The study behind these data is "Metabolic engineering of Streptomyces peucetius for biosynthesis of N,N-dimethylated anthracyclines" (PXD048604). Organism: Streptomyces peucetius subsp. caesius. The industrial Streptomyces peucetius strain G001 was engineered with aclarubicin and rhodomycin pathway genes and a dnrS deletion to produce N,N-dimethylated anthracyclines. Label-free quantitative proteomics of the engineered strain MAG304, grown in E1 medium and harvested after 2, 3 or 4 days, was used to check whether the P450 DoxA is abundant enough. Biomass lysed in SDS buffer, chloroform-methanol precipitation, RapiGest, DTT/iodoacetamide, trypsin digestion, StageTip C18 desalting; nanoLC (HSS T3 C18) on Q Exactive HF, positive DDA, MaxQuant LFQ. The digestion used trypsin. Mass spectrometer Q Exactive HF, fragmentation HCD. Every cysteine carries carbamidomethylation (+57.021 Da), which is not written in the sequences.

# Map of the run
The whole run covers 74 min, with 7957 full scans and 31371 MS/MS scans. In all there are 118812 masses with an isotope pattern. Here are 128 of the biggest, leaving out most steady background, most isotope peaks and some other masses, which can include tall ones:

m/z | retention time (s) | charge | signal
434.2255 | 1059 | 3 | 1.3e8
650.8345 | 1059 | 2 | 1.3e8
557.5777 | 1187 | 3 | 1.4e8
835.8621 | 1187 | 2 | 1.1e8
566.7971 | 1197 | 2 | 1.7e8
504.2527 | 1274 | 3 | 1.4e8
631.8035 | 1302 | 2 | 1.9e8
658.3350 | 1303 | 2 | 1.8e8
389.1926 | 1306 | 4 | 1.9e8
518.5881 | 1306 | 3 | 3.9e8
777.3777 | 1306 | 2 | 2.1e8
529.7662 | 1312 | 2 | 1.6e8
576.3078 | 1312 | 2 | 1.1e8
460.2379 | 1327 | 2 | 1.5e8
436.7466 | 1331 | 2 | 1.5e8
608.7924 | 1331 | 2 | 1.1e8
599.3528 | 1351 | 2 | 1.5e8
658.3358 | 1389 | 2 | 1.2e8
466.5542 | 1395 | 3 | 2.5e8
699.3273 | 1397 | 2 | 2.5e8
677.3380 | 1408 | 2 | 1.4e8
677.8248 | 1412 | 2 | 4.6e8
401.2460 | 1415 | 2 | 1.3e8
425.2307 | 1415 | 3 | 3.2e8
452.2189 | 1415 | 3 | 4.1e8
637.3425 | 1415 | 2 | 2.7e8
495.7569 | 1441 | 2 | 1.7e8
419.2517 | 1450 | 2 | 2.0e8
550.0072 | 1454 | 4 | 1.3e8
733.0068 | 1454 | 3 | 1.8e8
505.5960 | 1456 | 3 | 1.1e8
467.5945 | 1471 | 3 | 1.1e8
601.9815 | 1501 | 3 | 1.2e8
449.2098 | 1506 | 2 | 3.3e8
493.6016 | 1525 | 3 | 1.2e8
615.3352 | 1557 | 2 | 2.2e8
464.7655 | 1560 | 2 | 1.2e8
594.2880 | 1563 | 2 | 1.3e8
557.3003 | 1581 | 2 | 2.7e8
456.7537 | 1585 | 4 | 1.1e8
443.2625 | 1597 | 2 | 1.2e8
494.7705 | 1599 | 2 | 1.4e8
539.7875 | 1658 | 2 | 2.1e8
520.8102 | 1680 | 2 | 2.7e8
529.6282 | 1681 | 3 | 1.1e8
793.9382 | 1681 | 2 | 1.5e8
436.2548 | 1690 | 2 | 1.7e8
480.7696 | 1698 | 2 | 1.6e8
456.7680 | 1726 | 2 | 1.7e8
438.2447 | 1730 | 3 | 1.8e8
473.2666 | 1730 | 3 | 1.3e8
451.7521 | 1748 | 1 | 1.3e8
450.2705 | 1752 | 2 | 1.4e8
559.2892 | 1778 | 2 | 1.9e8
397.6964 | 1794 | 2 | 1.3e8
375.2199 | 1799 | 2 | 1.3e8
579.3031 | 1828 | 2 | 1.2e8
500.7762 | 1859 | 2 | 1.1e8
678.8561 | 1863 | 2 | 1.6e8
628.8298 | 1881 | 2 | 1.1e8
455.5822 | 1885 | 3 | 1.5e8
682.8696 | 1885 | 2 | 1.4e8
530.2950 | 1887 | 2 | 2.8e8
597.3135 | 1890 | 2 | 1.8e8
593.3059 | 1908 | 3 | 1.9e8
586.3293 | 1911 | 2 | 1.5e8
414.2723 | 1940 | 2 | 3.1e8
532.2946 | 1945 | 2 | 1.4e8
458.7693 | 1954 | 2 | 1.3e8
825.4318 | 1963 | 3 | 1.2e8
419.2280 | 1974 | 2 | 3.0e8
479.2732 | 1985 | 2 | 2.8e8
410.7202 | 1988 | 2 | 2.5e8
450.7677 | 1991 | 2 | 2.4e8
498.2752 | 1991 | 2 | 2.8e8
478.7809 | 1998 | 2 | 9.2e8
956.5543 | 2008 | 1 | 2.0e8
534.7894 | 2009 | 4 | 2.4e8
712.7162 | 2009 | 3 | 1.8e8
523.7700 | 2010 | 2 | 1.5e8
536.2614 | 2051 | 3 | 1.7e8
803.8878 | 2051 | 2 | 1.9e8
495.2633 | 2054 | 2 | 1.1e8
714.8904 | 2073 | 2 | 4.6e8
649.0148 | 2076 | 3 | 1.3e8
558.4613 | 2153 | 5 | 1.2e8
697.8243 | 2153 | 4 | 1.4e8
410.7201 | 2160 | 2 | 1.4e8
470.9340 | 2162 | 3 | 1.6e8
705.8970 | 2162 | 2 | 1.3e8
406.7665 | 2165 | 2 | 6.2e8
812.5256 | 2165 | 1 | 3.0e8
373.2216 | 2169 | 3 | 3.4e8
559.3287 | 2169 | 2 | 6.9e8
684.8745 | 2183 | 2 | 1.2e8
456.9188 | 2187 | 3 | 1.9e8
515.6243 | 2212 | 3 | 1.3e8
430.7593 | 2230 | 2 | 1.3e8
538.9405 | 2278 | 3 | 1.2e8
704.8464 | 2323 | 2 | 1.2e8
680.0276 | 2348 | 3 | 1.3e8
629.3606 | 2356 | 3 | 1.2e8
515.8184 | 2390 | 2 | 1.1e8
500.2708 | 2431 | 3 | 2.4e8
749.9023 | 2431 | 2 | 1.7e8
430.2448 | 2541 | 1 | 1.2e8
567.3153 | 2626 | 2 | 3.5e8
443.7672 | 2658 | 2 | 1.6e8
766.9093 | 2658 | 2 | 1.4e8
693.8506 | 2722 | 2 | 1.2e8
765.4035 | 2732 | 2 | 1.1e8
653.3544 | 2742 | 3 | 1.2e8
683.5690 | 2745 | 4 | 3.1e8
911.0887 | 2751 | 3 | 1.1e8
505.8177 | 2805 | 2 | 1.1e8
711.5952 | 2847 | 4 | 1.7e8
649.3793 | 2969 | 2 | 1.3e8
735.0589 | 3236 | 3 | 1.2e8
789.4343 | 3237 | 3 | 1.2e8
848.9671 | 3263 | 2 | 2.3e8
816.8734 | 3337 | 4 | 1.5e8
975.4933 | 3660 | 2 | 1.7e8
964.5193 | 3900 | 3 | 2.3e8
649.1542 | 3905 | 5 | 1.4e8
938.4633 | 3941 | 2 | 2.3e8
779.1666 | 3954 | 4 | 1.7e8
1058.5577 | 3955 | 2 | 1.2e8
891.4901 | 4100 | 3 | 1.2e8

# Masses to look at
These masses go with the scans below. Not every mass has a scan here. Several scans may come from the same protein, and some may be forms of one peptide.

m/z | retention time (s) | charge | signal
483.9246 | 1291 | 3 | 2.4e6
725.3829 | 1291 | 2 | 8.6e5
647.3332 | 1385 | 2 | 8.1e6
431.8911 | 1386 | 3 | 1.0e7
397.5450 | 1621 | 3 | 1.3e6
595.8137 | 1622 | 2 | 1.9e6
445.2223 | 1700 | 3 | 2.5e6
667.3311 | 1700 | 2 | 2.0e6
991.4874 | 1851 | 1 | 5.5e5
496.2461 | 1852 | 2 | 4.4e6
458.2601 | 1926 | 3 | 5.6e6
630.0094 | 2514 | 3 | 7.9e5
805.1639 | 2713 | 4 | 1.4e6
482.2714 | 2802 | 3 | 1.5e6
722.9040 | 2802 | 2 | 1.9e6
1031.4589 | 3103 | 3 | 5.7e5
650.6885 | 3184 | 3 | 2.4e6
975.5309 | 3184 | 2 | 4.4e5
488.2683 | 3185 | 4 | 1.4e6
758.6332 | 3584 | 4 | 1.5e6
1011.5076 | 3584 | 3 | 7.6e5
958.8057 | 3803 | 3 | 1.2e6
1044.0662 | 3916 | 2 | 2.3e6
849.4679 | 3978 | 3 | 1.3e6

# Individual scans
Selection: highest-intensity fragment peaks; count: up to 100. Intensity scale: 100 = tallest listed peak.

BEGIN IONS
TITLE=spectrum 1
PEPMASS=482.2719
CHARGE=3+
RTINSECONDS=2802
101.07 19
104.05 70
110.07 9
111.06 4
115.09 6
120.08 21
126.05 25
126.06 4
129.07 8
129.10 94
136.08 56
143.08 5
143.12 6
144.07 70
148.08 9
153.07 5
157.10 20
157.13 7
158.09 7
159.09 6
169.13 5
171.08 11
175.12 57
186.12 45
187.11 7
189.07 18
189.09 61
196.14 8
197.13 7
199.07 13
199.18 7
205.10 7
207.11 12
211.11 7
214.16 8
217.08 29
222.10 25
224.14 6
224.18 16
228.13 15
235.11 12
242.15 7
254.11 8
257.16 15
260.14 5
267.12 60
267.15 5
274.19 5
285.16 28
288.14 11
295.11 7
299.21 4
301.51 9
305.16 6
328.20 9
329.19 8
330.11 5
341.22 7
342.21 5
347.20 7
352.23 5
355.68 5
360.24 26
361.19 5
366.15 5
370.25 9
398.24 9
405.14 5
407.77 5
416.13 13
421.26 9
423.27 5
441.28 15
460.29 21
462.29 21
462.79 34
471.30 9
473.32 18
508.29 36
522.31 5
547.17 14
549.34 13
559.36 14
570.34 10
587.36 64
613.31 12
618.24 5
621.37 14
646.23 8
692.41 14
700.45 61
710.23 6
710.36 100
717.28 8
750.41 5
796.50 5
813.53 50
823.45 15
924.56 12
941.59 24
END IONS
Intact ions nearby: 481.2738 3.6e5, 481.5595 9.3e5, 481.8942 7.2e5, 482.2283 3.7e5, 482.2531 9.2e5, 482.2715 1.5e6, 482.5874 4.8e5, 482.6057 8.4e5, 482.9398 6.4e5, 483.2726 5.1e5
Proposed peptide: DTMGVQLINLGKR
P(correct): 0.99
Other candidates: none in contention
Protein: DNA gyrase subunit A (gyrA, A0ABY6I8N7)
Identified fragments:
  101.07 imm(Q)
  104.05 imm(M)
  158.09 y1-NH3
  175.12 y1
  189.09 a2
  199.07 b2-H2O
  217.08 b2
  285.16 internal-GVQ
  288.14 internal-MGV
  299.21 internal-LGK
  330.11 b3-H2O
  341.22 internal-VQL
  342.21 y6-NH3^2+
  360.24 y3
  398.24 internal-GVQL
  405.14 b4
  462.79 y8-NH3^2+
  471.30 y8^2+
  473.32 y4
  549.34 y10^2+
  570.34 y5-NH3
  587.36 y5
  700.45 y6
  796.50 y7-NH3
  813.53 y7
  924.56 y8-NH3
  941.59 y8
Probable co-eluting peptide: MYAAGKIPGSFFR, 3+, precursor 482.25. Ions: b2 295.11, b3 366.15, y5 613.31, y6 710.36, y7 823.45

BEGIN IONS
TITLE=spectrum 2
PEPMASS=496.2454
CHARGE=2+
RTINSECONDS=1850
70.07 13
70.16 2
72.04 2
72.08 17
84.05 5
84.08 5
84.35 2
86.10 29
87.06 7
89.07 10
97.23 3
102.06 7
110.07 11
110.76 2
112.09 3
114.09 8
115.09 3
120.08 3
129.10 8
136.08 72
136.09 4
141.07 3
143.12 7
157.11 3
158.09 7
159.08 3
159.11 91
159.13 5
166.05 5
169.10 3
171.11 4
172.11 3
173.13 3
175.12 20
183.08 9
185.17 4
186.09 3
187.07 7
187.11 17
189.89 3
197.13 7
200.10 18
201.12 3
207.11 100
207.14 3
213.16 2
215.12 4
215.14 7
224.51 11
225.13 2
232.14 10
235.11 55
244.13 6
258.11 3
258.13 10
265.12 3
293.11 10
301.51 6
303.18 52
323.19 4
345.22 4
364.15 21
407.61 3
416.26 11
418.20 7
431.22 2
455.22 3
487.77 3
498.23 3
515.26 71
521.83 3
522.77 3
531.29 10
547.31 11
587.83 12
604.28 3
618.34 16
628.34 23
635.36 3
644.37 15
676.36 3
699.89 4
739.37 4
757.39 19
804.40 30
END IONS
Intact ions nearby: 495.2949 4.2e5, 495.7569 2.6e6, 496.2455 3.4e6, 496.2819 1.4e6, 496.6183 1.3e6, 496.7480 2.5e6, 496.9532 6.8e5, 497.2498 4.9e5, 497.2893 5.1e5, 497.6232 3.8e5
Proposed peptide: AYELPDAGR
P(correct): 0.99
Other candidates: none in contention
Protein: DNA gyrase subunit A (gyrA, A0ABY6I8N7)
Identified fragments:
  70.07 imm(P)
  84.05 imm(E-H2O)
  86.10 imm(L/I)
  102.06 imm(E)
  112.09 imm(R-NH3)
  136.08 imm(Y)
  157.11 y1-H2O
  158.09 y1-NH3
  159.08 internal-DA-CO
  175.12 y1
  187.07 internal-DA
  207.11 a2
  215.12 y2-NH3
  232.14 y2
  235.11 b2
  258.13 y5^2+
  265.12 internal-YE-CO
  293.11 internal-YE
  303.18 y3
  364.15 b3
  418.20 y4
  498.23 y5-NH3
  515.26 y5
  628.34 y6
  739.37 y7-H2O
  757.39 y7

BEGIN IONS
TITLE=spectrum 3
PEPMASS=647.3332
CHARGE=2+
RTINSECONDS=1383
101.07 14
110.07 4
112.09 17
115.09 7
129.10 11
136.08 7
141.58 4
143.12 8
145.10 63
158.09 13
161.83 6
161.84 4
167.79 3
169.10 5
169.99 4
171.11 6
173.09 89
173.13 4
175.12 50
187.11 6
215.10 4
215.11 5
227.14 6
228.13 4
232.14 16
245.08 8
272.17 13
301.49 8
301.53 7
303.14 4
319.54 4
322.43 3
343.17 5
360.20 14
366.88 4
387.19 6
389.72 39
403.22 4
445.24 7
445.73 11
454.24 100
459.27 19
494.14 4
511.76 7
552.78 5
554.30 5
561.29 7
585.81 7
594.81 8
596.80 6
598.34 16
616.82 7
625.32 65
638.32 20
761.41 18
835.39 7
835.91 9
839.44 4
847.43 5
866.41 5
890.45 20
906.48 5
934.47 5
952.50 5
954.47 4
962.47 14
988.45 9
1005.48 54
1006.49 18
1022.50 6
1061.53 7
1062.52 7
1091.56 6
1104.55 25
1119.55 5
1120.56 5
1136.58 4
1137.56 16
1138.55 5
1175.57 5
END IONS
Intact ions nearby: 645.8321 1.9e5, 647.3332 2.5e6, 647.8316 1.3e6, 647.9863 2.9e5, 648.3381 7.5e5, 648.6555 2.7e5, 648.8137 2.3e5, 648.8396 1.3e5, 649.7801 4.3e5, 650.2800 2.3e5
Proposed peptide: TAVDEYRVQGR
P(correct): 0.99
Other candidates: none in contention
Protein: DNA gyrase subunit A (gyrA, A0ABY6I8N7)
Identified fragments:
  101.07 imm(Q)
  112.09 imm(R-NH3)
  136.08 imm(Y)
  143.12 internal-AV-CO
  145.10 a2
  158.09 y1-NH3
  171.11 internal-AV
  173.09 b2
  175.12 y1
  187.11 internal-VD-CO
  215.10 internal-VD
  215.11 y2-NH3
  228.13 internal-VQ
  232.14 y2
  245.08 internal-DE
  343.17 y3-NH3
  360.20 y3
  387.19 b4
  389.72 y6^2+
  445.24 y7-H2O^2+
  445.73 y7-NH3^2+
  454.24 y7^2+
  459.27 y4
  511.76 y8^2+
  552.78 y9-NH3^2+
  561.29 y9^2+
  596.80 y10^2+
  598.34 y5-NH3
  638.32 precursor-H2O^2+
  761.41 y6-NH3
  835.39 b7
  890.45 y7-NH3
  1005.48 y8-NH3
  1022.50 y8
  1062.52 b9
  1104.55 y9-NH3
  1119.55 b10
  1120.56 b10 13C
  1175.57 y10-NH3

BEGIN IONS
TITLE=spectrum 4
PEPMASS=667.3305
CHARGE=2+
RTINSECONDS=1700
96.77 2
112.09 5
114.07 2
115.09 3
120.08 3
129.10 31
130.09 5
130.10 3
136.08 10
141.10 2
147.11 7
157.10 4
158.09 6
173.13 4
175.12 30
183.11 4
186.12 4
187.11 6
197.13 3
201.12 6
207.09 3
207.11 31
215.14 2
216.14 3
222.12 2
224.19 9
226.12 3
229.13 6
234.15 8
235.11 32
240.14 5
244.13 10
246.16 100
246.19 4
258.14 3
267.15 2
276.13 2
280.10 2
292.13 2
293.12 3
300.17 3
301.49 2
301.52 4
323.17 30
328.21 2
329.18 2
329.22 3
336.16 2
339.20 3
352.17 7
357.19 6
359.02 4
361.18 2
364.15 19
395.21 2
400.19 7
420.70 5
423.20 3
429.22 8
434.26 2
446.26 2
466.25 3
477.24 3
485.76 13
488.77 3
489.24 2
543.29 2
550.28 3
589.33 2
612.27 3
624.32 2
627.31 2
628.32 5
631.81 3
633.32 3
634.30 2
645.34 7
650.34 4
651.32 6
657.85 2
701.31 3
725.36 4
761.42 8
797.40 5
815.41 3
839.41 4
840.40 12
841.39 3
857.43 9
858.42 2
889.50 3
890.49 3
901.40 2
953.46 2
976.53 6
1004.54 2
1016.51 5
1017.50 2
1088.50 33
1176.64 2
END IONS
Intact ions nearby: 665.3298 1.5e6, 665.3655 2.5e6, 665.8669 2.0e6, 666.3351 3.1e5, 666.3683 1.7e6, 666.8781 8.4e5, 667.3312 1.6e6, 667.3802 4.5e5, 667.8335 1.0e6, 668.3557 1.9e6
Compared with scan 2, this peptide measures about 342.17 Da heavier. The peaks in common include that scan's b2, b3 and y1. Moved by the same mass, divided by the ion's charge: scan 2's y3 to 645.34 (y6 here), y5 to 857.43 (y8 here), y5^2+ to 429.22 (y8^2+ here).
Proposed peptide: AYELPDAGRDAR
P(correct): 0.99
Other candidates: none in contention
Protein: DNA gyrase subunit A (gyrA, A0ABY6I8N7)
Identified fragments:
  112.09 imm(R-NH3)
  136.08 imm(Y)
  158.09 y1-NH3
  175.12 y1
  207.11 a2
  229.13 y2-NH3
  235.11 b2
  246.16 y2
  293.12 internal-YE
  323.17 y6^2+
  336.16 a3
  361.18 y3
  364.15 b3
  400.19 internal-DAGR
  420.70 y8-NH3^2+
  429.22 y8^2+
  485.76 y9^2+
  550.28 y10^2+
  612.27 internal-PDAGRD
  628.32 y6-NH3
  631.81 y11^2+
  645.34 y6
  839.41 y8-H2O
  840.40 y8-NH3
  857.43 y8
  1088.50 b10

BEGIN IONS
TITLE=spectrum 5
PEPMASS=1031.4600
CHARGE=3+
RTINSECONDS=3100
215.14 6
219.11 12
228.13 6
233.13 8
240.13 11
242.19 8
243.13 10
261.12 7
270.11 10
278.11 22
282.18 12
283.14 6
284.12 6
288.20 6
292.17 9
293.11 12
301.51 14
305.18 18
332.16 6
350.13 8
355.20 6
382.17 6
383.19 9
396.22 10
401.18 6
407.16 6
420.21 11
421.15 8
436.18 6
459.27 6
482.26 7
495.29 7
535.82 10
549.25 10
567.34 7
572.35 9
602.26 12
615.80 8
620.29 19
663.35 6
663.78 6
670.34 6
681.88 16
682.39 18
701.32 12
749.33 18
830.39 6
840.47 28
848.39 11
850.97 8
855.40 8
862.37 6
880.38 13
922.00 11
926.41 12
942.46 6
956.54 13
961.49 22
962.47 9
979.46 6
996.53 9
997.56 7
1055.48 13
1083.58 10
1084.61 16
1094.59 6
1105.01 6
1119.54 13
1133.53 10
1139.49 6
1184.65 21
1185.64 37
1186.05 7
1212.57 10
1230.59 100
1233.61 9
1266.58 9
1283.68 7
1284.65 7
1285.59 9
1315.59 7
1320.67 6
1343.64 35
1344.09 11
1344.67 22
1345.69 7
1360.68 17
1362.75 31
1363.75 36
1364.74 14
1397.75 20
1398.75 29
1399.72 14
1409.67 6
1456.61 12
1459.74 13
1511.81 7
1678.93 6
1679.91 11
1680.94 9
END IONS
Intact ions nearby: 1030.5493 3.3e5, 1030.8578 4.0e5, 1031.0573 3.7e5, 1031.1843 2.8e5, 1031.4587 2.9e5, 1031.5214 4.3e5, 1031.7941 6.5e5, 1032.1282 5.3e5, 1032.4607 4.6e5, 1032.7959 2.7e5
Proposed peptide: GGYEGPYCVGCEEYKLPGDLVEAEDGTK
P(correct): 0.99
Other candidates: none in contention
Identified fragments:
  270.11 internal-PGD
  278.11 b3
  284.12 internal-EGP
  305.18 y3
  350.13 internal-GYE
  383.19 internal-LPGD
  407.16 b4
  420.21 y4
  421.15 internal-PYC
  549.25 y5
  615.80 y12^2+
  620.29 y6
  749.33 y7
  830.39 y8-H2O
  848.39 y8
  961.49 y9
  1055.48 y19^2+
  1105.01 y20^2+
  1133.53 y11
  1212.57 y12-H2O
  1230.59 y12
  1266.58 y22^2+

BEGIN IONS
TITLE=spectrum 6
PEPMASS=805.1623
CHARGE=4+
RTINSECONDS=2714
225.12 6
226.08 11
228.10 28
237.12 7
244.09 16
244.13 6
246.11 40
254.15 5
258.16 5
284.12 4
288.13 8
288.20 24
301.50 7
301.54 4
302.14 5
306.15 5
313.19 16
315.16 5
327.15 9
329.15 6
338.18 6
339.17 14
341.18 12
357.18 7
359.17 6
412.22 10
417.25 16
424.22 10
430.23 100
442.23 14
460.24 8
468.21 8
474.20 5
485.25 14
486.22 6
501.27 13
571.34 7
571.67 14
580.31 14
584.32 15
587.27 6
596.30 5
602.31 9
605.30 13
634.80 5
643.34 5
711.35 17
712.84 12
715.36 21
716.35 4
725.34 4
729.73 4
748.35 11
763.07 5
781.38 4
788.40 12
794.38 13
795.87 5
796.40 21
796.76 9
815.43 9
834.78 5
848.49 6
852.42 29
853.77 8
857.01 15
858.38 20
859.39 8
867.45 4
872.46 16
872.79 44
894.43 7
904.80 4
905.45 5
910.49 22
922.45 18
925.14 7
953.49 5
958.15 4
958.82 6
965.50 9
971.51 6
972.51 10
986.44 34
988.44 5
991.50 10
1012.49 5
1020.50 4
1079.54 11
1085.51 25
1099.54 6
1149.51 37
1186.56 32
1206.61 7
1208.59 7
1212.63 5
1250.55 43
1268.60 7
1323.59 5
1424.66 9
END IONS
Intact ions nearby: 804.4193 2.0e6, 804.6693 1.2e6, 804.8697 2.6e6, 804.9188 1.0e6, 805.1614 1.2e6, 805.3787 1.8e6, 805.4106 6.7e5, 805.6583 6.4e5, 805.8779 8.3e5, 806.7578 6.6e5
Proposed peptide: not identified
Part of the spectrum fits: SGTLTYQMM[Oxidation]YELR, 2+, precursor 804.88. Ions: b3 246.11, y2 288.20, y3 417.25, b5 460.24, y4 580.31, y6 858.38, y7 986.44, y8 1149.51, y9 1250.55

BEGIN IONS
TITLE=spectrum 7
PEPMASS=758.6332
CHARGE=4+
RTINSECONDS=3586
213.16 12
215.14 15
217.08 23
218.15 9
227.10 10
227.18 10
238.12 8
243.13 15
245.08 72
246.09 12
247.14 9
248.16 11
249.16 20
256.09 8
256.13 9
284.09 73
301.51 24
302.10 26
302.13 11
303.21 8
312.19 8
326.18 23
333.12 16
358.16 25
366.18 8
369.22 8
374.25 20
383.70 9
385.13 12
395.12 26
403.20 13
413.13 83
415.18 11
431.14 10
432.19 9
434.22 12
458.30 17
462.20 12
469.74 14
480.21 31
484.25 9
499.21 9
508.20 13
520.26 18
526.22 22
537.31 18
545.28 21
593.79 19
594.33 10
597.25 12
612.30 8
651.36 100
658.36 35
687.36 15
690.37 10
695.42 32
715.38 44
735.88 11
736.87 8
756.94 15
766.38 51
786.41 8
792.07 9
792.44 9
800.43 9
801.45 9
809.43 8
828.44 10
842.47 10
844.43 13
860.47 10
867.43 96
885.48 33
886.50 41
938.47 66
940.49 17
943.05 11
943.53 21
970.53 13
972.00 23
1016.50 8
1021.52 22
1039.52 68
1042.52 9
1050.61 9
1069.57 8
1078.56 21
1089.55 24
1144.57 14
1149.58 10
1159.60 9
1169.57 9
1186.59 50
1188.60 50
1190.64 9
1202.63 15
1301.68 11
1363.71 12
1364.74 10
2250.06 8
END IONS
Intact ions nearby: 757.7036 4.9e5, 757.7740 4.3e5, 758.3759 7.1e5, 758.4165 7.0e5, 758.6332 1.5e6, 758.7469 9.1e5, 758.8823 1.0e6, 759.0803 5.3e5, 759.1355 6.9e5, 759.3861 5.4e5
Proposed peptide: EGDELLSMNVVRPGTFVFTATDGGYAKR isolated at M+1
P(correct): 0.98
Other candidates: none in contention
Protein: DNA gyrase subunit A (gyrA, A0ABY6I8N7)
Identified fragments:
  215.14 internal-EL-CO
  217.08 internal-TD
  227.18 internal-LL
  243.13 internal-EL
  245.08 internal-DE
  247.14 internal-FV
  256.13 y7^3+
  284.09 b3-H2O
  302.10 b3
  303.21 y2
  326.18 y6^2+
  333.12 internal-SMN
  358.16 internal-DEL
  374.25 y3
  383.70 y7^2+
  403.20 internal-PGTF
  413.13 b4-H2O
  415.18 internal-GDEL
  431.14 b4
  432.19 internal-SMNV
  434.22 y8^2+
  469.74 y9^2+
  520.26 y10^2+
  526.22 b5-H2O
  537.31 y4
  593.79 y11^2+
  594.33 y5
  651.36 y6
  766.38 y7
  792.07 y22^3+
  844.43 y16^2+
  867.43 y8
  938.47 y9
  972.00 y18^2+
  1021.52 y10-H2O
  1039.52 y10
  1069.57 y20-H2O^2+
  1078.56 y20^2+
  1186.59 y11

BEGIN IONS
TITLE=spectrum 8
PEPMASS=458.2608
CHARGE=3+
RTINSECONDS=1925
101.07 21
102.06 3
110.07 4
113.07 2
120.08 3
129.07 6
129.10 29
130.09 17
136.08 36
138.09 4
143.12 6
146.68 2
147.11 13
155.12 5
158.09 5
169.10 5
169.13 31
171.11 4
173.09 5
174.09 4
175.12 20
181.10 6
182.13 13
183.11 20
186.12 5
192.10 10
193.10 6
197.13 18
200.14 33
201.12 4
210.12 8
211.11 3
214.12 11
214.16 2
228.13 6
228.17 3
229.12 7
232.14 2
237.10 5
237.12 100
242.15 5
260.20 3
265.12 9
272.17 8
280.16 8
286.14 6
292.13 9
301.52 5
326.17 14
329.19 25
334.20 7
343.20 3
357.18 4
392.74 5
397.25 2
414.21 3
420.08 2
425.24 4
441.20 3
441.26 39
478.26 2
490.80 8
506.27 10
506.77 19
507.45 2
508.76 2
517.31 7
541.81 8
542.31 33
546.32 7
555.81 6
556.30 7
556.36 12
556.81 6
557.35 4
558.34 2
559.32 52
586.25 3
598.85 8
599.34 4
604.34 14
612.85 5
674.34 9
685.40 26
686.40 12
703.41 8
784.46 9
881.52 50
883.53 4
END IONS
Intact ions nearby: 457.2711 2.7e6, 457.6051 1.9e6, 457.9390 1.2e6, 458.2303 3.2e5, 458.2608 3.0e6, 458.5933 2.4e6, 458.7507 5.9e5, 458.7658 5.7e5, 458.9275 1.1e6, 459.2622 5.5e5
Proposed peptide: TYQVPVEVKPGR
P(correct): 0.99
Other candidates: none in contention
Identified fragments:
  101.07 imm(Q)
  102.06 imm(E)
  136.08 imm(Y)
  158.09 y1-NH3
  175.12 y1
  232.14 y2
  237.12 a2
  265.12 b2
  326.17 internal-PVE
  329.19 y3
  334.20 y6-H2O^2+
  343.20 y6^2+
  392.74 y7^2+
  425.24 internal-VPVE
  441.26 y8^2+
  490.80 y9^2+
  546.32 y10-NH3^2+
  556.36 y5
  685.40 y6
  784.46 y7
  881.52 y8

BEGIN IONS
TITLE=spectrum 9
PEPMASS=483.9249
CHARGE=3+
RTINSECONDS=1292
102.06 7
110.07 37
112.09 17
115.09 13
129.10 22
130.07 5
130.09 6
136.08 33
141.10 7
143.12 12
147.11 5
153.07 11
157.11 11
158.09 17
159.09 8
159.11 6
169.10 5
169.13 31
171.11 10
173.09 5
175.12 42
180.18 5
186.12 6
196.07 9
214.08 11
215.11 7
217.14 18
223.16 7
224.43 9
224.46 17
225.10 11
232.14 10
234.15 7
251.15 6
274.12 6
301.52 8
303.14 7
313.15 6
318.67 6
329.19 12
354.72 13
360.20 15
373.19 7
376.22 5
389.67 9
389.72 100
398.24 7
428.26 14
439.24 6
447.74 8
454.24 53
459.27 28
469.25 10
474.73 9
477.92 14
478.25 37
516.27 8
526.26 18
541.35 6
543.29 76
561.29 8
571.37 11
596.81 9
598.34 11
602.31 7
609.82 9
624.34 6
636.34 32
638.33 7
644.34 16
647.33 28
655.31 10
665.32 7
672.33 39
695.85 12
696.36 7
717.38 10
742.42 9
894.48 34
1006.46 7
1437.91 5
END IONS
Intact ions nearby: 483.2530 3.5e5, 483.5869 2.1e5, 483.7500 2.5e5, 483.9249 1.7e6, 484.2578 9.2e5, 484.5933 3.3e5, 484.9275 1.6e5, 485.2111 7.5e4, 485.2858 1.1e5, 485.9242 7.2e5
Compared with scan 3, this peptide measures about 156.10 Da heavier. Shared peaks include scan 3's y1, y2, y3, y4, y6^2+, y7^2+, y9^2+ and y10^2+. Shifted by that mass: that scan's b2 to 329.19 (b3 here), b4 to 543.29 (b5 here).
Proposed peptide: RTAVDEYRVQGR
P(correct): 0.99
Other candidates: none in contention
Protein: DNA gyrase subunit A (gyrA, A0ABY6I8N7)
Identified fragments:
  102.06 imm(E)
  112.09 imm(R-NH3)
  136.08 imm(Y)
  143.12 internal-AV-CO
  157.11 y1-H2O
  158.09 y1-NH3
  171.11 internal-AV
  173.09 internal-TA
  175.12 y1
  215.11 y2-NH3
  232.14 y2
  329.19 b3
  360.20 y3
  389.72 y6^2+
  428.26 b4
  454.24 y7^2+
  459.27 y4
  477.92 precursor-H2O^3+
  478.25 precursor-NH3^3+
  526.26 b5-NH3
  543.29 b5
  561.29 y9^2+
  596.81 y10^2+
  598.34 y5-NH3
  609.82 b10^2+
  638.33 b11^2+
  644.34 a6
  647.33 y11^2+
  655.31 b6-NH3
  672.33 b6

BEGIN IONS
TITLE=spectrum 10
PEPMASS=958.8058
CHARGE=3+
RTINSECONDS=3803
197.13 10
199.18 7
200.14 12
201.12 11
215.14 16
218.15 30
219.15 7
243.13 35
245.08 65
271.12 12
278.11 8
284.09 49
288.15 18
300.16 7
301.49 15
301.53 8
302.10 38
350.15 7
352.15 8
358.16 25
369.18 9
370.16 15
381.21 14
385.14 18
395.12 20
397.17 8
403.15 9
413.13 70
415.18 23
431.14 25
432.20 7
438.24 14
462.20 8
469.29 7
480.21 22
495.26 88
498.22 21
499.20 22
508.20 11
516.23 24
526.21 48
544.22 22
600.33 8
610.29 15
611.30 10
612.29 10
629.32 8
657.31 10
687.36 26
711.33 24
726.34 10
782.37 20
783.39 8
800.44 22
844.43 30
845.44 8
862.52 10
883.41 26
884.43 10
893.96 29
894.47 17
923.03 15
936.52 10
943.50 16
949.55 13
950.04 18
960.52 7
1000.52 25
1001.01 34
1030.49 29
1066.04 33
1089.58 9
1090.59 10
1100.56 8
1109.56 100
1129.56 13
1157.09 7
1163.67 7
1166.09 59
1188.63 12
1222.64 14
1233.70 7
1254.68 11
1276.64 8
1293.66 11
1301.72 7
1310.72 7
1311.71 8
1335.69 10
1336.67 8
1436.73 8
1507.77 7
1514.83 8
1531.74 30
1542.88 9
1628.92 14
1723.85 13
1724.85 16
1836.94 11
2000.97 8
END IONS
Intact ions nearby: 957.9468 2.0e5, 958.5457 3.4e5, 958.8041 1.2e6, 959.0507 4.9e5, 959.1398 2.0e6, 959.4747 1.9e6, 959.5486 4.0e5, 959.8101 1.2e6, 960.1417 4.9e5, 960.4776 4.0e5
Proposed peptide: EGDELLSMNVVRPGTFVFTATDGGYAK
P(correct): 0.99
Other candidates: none in contention
Protein: DNA gyrase subunit A (gyrA, A0ABY6I8N7)
Identified fragments:
  200.14 y2-H2O
  201.12 y2-NH3
  215.14 internal-EL-CO
  218.15 y2
  243.13 internal-EL
  245.08 internal-DE
  278.11 internal-GGY
  284.09 b3-H2O
  302.10 b3
  358.16 internal-DEL
  381.21 y3
  403.15 a4
  413.13 b4-H2O
  415.18 internal-GDEL
  431.14 b4
  432.20 internal-SMNV
  438.24 y4
  469.29 internal-NVVR
  495.26 y5
  516.23 a5
  526.21 b5-H2O
  544.22 b5
  610.29 y6
  629.32 a6
  657.31 b6
  711.33 y7
  726.34 b7-H2O
  782.37 y8
  844.43 y16^2+
  883.41 y9
  893.96 y17^2+
  943.50 y18^2+
  1000.52 y19^2+
  1030.49 y10
  1066.04 y20^2+
  1100.56 y21-H2O^2+
  1109.56 y21^2+
  1129.56 y11
  1157.09 y22-H2O^2+
  1166.09 y22^2+
  1222.64 y23^2+
  1276.64 y12
  1531.74 y15

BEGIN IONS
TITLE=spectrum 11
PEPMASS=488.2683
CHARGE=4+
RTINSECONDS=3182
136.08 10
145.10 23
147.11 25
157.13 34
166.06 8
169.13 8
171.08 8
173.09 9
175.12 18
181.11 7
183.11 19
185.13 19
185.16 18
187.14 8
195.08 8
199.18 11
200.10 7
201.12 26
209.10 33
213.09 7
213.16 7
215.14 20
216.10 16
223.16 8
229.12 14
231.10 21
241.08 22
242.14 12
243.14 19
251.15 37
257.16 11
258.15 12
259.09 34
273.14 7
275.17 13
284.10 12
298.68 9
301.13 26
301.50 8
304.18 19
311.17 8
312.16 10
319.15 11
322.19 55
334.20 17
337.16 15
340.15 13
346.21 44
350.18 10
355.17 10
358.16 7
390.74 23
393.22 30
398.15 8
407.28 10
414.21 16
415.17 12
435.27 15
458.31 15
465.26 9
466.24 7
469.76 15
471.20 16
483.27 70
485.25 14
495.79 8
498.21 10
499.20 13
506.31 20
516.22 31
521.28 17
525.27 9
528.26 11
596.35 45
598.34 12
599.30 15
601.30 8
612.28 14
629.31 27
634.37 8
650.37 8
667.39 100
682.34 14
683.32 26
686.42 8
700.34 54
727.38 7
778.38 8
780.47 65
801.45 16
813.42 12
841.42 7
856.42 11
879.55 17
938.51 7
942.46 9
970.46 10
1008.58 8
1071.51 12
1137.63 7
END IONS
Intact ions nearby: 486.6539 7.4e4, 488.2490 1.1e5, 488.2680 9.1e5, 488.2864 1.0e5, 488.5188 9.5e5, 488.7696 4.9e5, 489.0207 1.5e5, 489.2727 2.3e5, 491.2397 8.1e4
Proposed peptide: TNYHLAIEEVLALHAQK
P(correct): 0.99
Other candidates: none in contention
Identified fragments:
  136.08 imm(Y)
  147.11 y1
  157.13 internal-LA-CO
  181.11 internal-HA-CO
  185.13 internal-LA
  185.16 internal-VL-CO
  200.10 internal-AQ
  201.12 internal-EV-CO
  209.10 internal-HA
  213.16 internal-VL
  215.14 internal-IE-CO
  216.10 b2
  223.16 internal-HL-CO
  229.12 internal-EV
  231.10 internal-EE-CO
  241.08 internal-EE-H2O
  242.14 y4^2+
  243.14 internal-IE
  251.15 internal-HL
  257.16 y2-H2O
  258.15 y2-NH3
  259.09 internal-EE
  273.14 internal-YH-CO
  275.17 y2
  298.68 y5^2+
  301.13 internal-YH
  322.19 internal-HLA
  334.20 y6^2+
  337.16 internal-HAQ
  340.15 internal-EEV-H2O
  346.21 y3
  358.16 internal-EEV
  390.74 y7^2+
  393.22 internal-ALHA
  414.21 internal-YHL
  415.17 internal-NYH
  435.27 internal-HLAI
  465.26 y4-H2O
  466.24 y4-NH3
  483.27 y4
  485.25 internal-YHLA
  495.79 y9-H2O^2+
  498.21 b4-H2O
  499.20 b4-NH3
  516.22 b4
  528.26 internal-NYHL
  596.35 y5
  612.28 b5-NH3
  629.31 b5
  650.37 y6-NH3
  667.39 y6
  682.34 b6-H2O
  683.32 b6-NH3
  700.34 b6
  780.47 y7
  813.42 b7
  879.55 y8
  942.46 b8
  1008.58 y9
  1071.51 b9
  1137.63 y10

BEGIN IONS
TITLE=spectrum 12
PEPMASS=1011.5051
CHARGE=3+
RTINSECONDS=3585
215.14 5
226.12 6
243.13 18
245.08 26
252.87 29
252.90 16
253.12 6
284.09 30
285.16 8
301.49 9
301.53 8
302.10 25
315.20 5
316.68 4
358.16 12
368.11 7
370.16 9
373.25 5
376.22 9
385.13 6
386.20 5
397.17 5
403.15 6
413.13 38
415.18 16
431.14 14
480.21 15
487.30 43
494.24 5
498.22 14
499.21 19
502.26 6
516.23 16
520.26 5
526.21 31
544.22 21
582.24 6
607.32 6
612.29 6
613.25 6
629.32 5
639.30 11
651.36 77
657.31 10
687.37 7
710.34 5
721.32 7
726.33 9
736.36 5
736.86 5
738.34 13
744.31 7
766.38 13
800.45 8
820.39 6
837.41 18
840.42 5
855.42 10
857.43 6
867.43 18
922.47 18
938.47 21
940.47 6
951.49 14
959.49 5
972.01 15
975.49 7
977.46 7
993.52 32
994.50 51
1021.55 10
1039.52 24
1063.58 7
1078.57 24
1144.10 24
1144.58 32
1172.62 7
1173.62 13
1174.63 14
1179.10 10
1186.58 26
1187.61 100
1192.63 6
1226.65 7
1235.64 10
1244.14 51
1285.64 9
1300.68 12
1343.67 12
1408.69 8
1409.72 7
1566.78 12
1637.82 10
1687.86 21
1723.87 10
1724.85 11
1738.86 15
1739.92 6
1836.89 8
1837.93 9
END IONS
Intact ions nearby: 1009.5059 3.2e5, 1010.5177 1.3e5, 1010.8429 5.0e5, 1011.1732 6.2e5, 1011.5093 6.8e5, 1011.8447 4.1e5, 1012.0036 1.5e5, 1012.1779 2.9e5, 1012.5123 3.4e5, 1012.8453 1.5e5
Proposed peptide: EGDELLSMNVVRPGTFVFTATDGGYAKR isolated at M+2
P(correct): 0.99
Other candidates: none in contention
Protein: DNA gyrase subunit A (gyrA, A0ABY6I8N7)
Identified fragments:
  215.14 internal-EL-CO
  243.13 internal-EL
  245.08 internal-DE
  284.09 b3-H2O
  302.10 b3
  358.16 internal-DEL
  403.15 a4
  413.13 b4-H2O
  415.18 internal-GDEL
  431.14 b4
  502.26 internal-PGTFV
  516.23 a5
  520.26 y10^2+
  526.21 b5-H2O
  544.22 b5
  639.30 b6-H2O
  651.36 y6
  657.31 b6
  726.33 b7-H2O
  766.38 y7
  867.43 y8
  922.47 y17^2+
  938.47 y9
  972.01 y18^2+
  1021.55 y19^2+
  1039.52 y10
  1078.57 y20^2+
  1144.10 y21^2+
  1179.10 y22-NH3^2+
  1186.58 y11
  1187.61 y22^2+
  1235.64 y23-NH3^2+
  1244.14 y23^2+
  1285.64 y12
  1300.68 y24^2+
  1343.67 b12
  1687.86 y16

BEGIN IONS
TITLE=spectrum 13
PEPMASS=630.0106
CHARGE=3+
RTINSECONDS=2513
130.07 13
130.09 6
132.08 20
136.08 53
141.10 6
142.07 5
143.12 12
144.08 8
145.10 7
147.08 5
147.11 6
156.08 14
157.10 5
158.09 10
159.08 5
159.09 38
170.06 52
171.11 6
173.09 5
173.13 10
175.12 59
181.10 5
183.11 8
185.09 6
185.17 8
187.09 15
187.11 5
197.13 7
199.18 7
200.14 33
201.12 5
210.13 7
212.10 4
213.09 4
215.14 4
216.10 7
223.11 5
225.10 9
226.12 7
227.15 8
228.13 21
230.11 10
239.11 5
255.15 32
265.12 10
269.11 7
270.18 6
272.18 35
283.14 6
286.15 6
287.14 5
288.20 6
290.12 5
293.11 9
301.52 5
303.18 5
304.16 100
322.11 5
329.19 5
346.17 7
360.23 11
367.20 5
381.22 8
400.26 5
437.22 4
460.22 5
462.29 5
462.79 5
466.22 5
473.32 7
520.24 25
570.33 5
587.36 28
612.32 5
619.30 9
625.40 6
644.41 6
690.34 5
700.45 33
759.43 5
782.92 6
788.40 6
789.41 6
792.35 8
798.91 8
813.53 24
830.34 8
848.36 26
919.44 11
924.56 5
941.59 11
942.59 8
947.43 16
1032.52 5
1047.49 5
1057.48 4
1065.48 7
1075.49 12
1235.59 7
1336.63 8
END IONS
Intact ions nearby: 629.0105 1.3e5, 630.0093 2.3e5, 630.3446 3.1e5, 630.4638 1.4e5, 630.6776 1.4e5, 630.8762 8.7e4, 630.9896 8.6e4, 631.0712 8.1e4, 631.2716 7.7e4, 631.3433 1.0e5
Compared with scan 1, the neutral mass is about 443.22 Da heavier. The peaks in common include scan 1's y1, y3, y4, y5, y6, y7 and y8. Shifted by that mass: that scan's b4 to 848.36 (b8 here).
Proposed peptide: ETGRDTMGVQLINLGKR
P(correct): 0.99
Other candidates: none in contention
Protein: DNA gyrase subunit A (gyrA, A0ABY6I8N7)
Identified fragments:
  158.09 y1-NH3
  175.12 y1
  213.09 b2-H2O
  290.12 internal-TMG
  360.23 y3
  462.79 y8-NH3^2+
  473.32 y4
  570.33 y5-NH3
  587.36 y5
  700.45 y6
  813.53 y7
  830.34 b8-H2O
  848.36 b8
  919.44 a9
  924.56 y8-NH3
  941.59 y8
  947.43 b9
  1047.49 a10
  1057.48 b10-H2O
  1075.49 b10

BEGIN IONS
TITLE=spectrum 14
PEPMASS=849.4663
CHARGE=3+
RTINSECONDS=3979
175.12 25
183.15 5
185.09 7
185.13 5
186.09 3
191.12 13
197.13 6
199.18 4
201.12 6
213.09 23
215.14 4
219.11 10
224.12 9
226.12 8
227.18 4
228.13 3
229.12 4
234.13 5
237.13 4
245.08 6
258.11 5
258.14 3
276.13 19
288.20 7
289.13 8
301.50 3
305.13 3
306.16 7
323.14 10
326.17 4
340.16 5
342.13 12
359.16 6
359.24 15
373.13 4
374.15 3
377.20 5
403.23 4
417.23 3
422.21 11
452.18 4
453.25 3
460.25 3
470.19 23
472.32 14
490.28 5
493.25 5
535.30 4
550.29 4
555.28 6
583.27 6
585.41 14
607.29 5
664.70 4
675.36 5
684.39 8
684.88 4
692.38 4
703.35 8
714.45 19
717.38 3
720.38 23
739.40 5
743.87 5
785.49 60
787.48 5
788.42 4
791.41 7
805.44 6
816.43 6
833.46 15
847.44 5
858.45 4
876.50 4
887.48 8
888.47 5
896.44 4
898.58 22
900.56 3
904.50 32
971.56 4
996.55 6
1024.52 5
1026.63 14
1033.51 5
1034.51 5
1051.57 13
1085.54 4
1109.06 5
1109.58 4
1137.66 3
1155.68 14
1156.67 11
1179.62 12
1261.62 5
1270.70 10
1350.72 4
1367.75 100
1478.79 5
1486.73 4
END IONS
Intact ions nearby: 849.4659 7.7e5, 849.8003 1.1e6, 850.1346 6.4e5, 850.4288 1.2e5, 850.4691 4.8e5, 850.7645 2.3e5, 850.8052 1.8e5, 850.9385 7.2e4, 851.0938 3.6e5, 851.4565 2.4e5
Proposed peptide: GQHVANLLAFQPDEQIAEILAIR
P(correct): 0.99
Other candidates: none in contention
Protein: DNA gyrase subunit A (gyrA, A0ABY6I8N7)
Identified fragments:
  175.12 y1
  185.09 internal-PD-CO
  185.13 internal-LA
  186.09 b2
  191.12 internal-AF-CO
  199.18 internal-LL-CO
  213.09 internal-PD
  219.11 internal-AF
  226.12 internal-QP
  227.18 internal-LL
  228.13 internal-NL
  237.13 internal-HV
  245.08 internal-DE
  258.11 internal-EQ
  276.13 internal-FQ
  288.20 y2
  305.13 b3-H2O
  323.14 b3
  342.13 internal-PDE
  359.24 y3
  373.13 internal-DEQ
  417.23 b8^2+
  422.21 b4
  460.25 internal-LAFQ
  470.19 internal-QPDE
  472.32 y4
  493.25 b5
  583.27 internal-PDEQI
  585.41 y5
  607.29 b6
  684.39 y12^2+
  692.38 a7
  703.35 b7-NH3
  714.45 y6
  720.38 b7
  739.40 y13-H2O^2+
  785.49 y7
  816.43 b8-NH3
  833.46 b8
  876.50 a9
  887.48 b9-NH3
  898.58 y8
  904.50 b9
  1026.63 y9
  1051.57 b10
  1137.66 y10-H2O
  1155.68 y10
  1179.62 b11
  1270.70 y11
  1350.72 y12-NH3
  1367.75 y12
  1478.79 y13-NH3

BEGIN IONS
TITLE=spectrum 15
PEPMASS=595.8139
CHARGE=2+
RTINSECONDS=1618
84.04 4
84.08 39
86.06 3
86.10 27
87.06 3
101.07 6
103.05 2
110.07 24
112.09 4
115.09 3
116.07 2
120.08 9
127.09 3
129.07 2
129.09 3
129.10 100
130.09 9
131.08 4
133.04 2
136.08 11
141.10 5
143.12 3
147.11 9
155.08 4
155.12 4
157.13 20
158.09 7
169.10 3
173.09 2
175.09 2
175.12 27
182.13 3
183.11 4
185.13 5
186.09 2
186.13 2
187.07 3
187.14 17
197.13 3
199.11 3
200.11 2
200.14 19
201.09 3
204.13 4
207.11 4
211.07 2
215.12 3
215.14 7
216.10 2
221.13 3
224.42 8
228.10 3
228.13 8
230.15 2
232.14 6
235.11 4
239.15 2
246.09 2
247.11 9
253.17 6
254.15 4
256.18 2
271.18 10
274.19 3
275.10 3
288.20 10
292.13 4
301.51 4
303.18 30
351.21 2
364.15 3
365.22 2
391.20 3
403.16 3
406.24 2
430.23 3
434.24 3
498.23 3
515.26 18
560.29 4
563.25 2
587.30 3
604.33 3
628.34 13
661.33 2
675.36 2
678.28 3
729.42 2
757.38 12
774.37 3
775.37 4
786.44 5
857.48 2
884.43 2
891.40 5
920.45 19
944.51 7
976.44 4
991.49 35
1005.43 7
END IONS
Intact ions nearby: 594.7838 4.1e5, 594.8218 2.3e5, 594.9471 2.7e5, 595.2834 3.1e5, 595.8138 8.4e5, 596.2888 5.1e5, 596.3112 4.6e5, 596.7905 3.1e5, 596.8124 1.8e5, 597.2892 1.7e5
Relative to scan 2, the neutral mass is about 199.14 Da heavier. Recurring here: that scan's y1, y2, y3, y5, y6 and y7. Moved by the same mass: scan 2's b2 to 434.24 (b4 here).
Proposed peptide: AKAYELPDAGR
P(correct): 0.99
Other candidates: none in contention
Protein: DNA gyrase subunit A (gyrA, A0ABY6I8N7)
Identified fragments:
  84.04 imm(E-H2O)
  84.08 imm(K-NH3)
  86.10 imm(L/I)
  112.09 imm(R-NH3)
  136.08 imm(Y)
  158.09 y1-NH3
  175.12 y1
  182.13 b2-H2O
  183.11 b2-NH3
  200.14 b2
  215.12 y2-NH3
  232.14 y2
  253.17 b3-H2O
  254.15 b3-NH3
  271.18 b3
  303.18 y3
  364.15 internal-AYE
  406.24 a4
  434.24 b4
  498.23 y5-NH3
  515.26 y5
  560.29 y10^2+
  587.30 precursor-NH3^2+
  628.34 y6
  757.38 y7
  920.45 y8
  991.49 y9

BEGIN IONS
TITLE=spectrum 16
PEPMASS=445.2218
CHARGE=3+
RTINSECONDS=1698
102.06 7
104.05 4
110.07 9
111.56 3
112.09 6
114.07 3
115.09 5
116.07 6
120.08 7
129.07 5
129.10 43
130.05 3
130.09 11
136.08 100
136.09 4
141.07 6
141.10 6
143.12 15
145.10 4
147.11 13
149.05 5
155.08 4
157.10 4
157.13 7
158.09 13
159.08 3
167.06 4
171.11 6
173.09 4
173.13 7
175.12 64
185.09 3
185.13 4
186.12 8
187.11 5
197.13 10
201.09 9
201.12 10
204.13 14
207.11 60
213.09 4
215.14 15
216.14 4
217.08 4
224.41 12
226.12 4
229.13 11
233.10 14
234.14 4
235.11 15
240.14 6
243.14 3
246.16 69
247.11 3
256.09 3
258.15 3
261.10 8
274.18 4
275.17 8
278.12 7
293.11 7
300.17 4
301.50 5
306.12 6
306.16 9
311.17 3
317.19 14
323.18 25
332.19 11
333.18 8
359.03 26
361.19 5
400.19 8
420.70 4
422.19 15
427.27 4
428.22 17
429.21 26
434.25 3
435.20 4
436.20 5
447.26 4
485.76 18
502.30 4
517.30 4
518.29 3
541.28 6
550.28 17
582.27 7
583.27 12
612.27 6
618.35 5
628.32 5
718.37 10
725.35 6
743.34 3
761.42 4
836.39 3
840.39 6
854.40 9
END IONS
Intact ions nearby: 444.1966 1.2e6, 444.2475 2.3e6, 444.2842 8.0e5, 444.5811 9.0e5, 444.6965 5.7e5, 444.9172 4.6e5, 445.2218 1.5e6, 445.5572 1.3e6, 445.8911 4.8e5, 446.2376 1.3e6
The same neutral mass as scan 4, at another charge and at about the same time. The peaks in common include scan 4's b2, y1, y2, y3, y6^2+, y8^2+, y9^2+ and y10^2+.
Proposed peptide: AYELPDAGRDAR
P(correct): 0.99
Other candidates: none in contention
Protein: DNA gyrase subunit A (gyrA, A0ABY6I8N7)
Identified fragments:
  102.06 imm(E)
  112.09 imm(R-NH3)
  129.07 internal-AG
  136.08 imm(Y)
  158.09 y1-NH3
  175.12 y1
  185.09 internal-PD-CO
  207.11 a2
  213.09 internal-PD
  215.14 internal-EL-CO
  229.13 y2-NH3
  235.11 b2
  243.14 internal-EL
  246.16 y2
  293.11 internal-YE
  323.18 y6^2+
  361.19 y3
  400.19 internal-DAGR
  420.70 y8-NH3^2+
  429.21 y8^2+
  485.76 y9^2+
  541.28 y10-H2O^2+
  550.28 y10^2+
  628.32 y6-NH3
  840.39 y8-NH3

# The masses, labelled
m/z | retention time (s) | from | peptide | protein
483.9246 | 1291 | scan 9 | RTAVDEYRVQGR | gyrA
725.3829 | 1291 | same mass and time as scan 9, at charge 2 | RTAVDEYRVQGR | gyrA
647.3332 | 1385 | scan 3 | TAVDEYRVQGR | gyrA
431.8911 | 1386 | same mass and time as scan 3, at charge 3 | TAVDEYRVQGR | gyrA
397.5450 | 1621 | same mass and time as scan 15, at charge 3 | AKAYELPDAGR | gyrA
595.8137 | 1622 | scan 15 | AKAYELPDAGR | gyrA
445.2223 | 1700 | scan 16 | AYELPDAGRDAR | gyrA
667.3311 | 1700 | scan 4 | AYELPDAGRDAR | gyrA
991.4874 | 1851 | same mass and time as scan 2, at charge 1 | AYELPDAGR | gyrA
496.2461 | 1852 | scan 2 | AYELPDAGR | gyrA
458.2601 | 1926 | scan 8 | TYQVPVEVKPGR | -
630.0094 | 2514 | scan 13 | ETGRDTMGVQLINLGKR | gyrA
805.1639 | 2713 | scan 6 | unassigned | -
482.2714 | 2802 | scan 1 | DTMGVQLINLGKR | gyrA
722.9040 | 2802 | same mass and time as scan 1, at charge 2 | DTMGVQLINLGKR | gyrA
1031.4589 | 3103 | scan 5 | GGYEGPYCVGCEEYKLPGDLVEAEDGTK | -
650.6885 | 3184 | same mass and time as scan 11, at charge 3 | TNYHLAIEEVLALHAQK | -
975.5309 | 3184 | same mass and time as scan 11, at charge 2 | TNYHLAIEEVLALHAQK | -
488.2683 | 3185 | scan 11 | TNYHLAIEEVLALHAQK | -
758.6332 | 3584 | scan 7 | EGDELLSMNVVRPGTFVFTATDGGYAKR isolated at M+1 | gyrA
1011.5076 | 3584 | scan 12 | EGDELLSMNVVRPGTFVFTATDGGYAKR isolated at M+2 | gyrA
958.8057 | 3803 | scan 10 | EGDELLSMNVVRPGTFVFTATDGGYAK | gyrA
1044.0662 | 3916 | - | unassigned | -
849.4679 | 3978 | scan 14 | GQHVANLLAFQPDEQIAEILAIR | gyrA

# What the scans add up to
- Scans 1, 2, 3, 4, 7, 9, 10, 12, 13, 14, 15 and 16: 10 peptides of DNA gyrase subunit A (gyrA, A0ABY6I8N7). These scans cover residues 586-622, 719-757 and 805-821 of its 867 residues.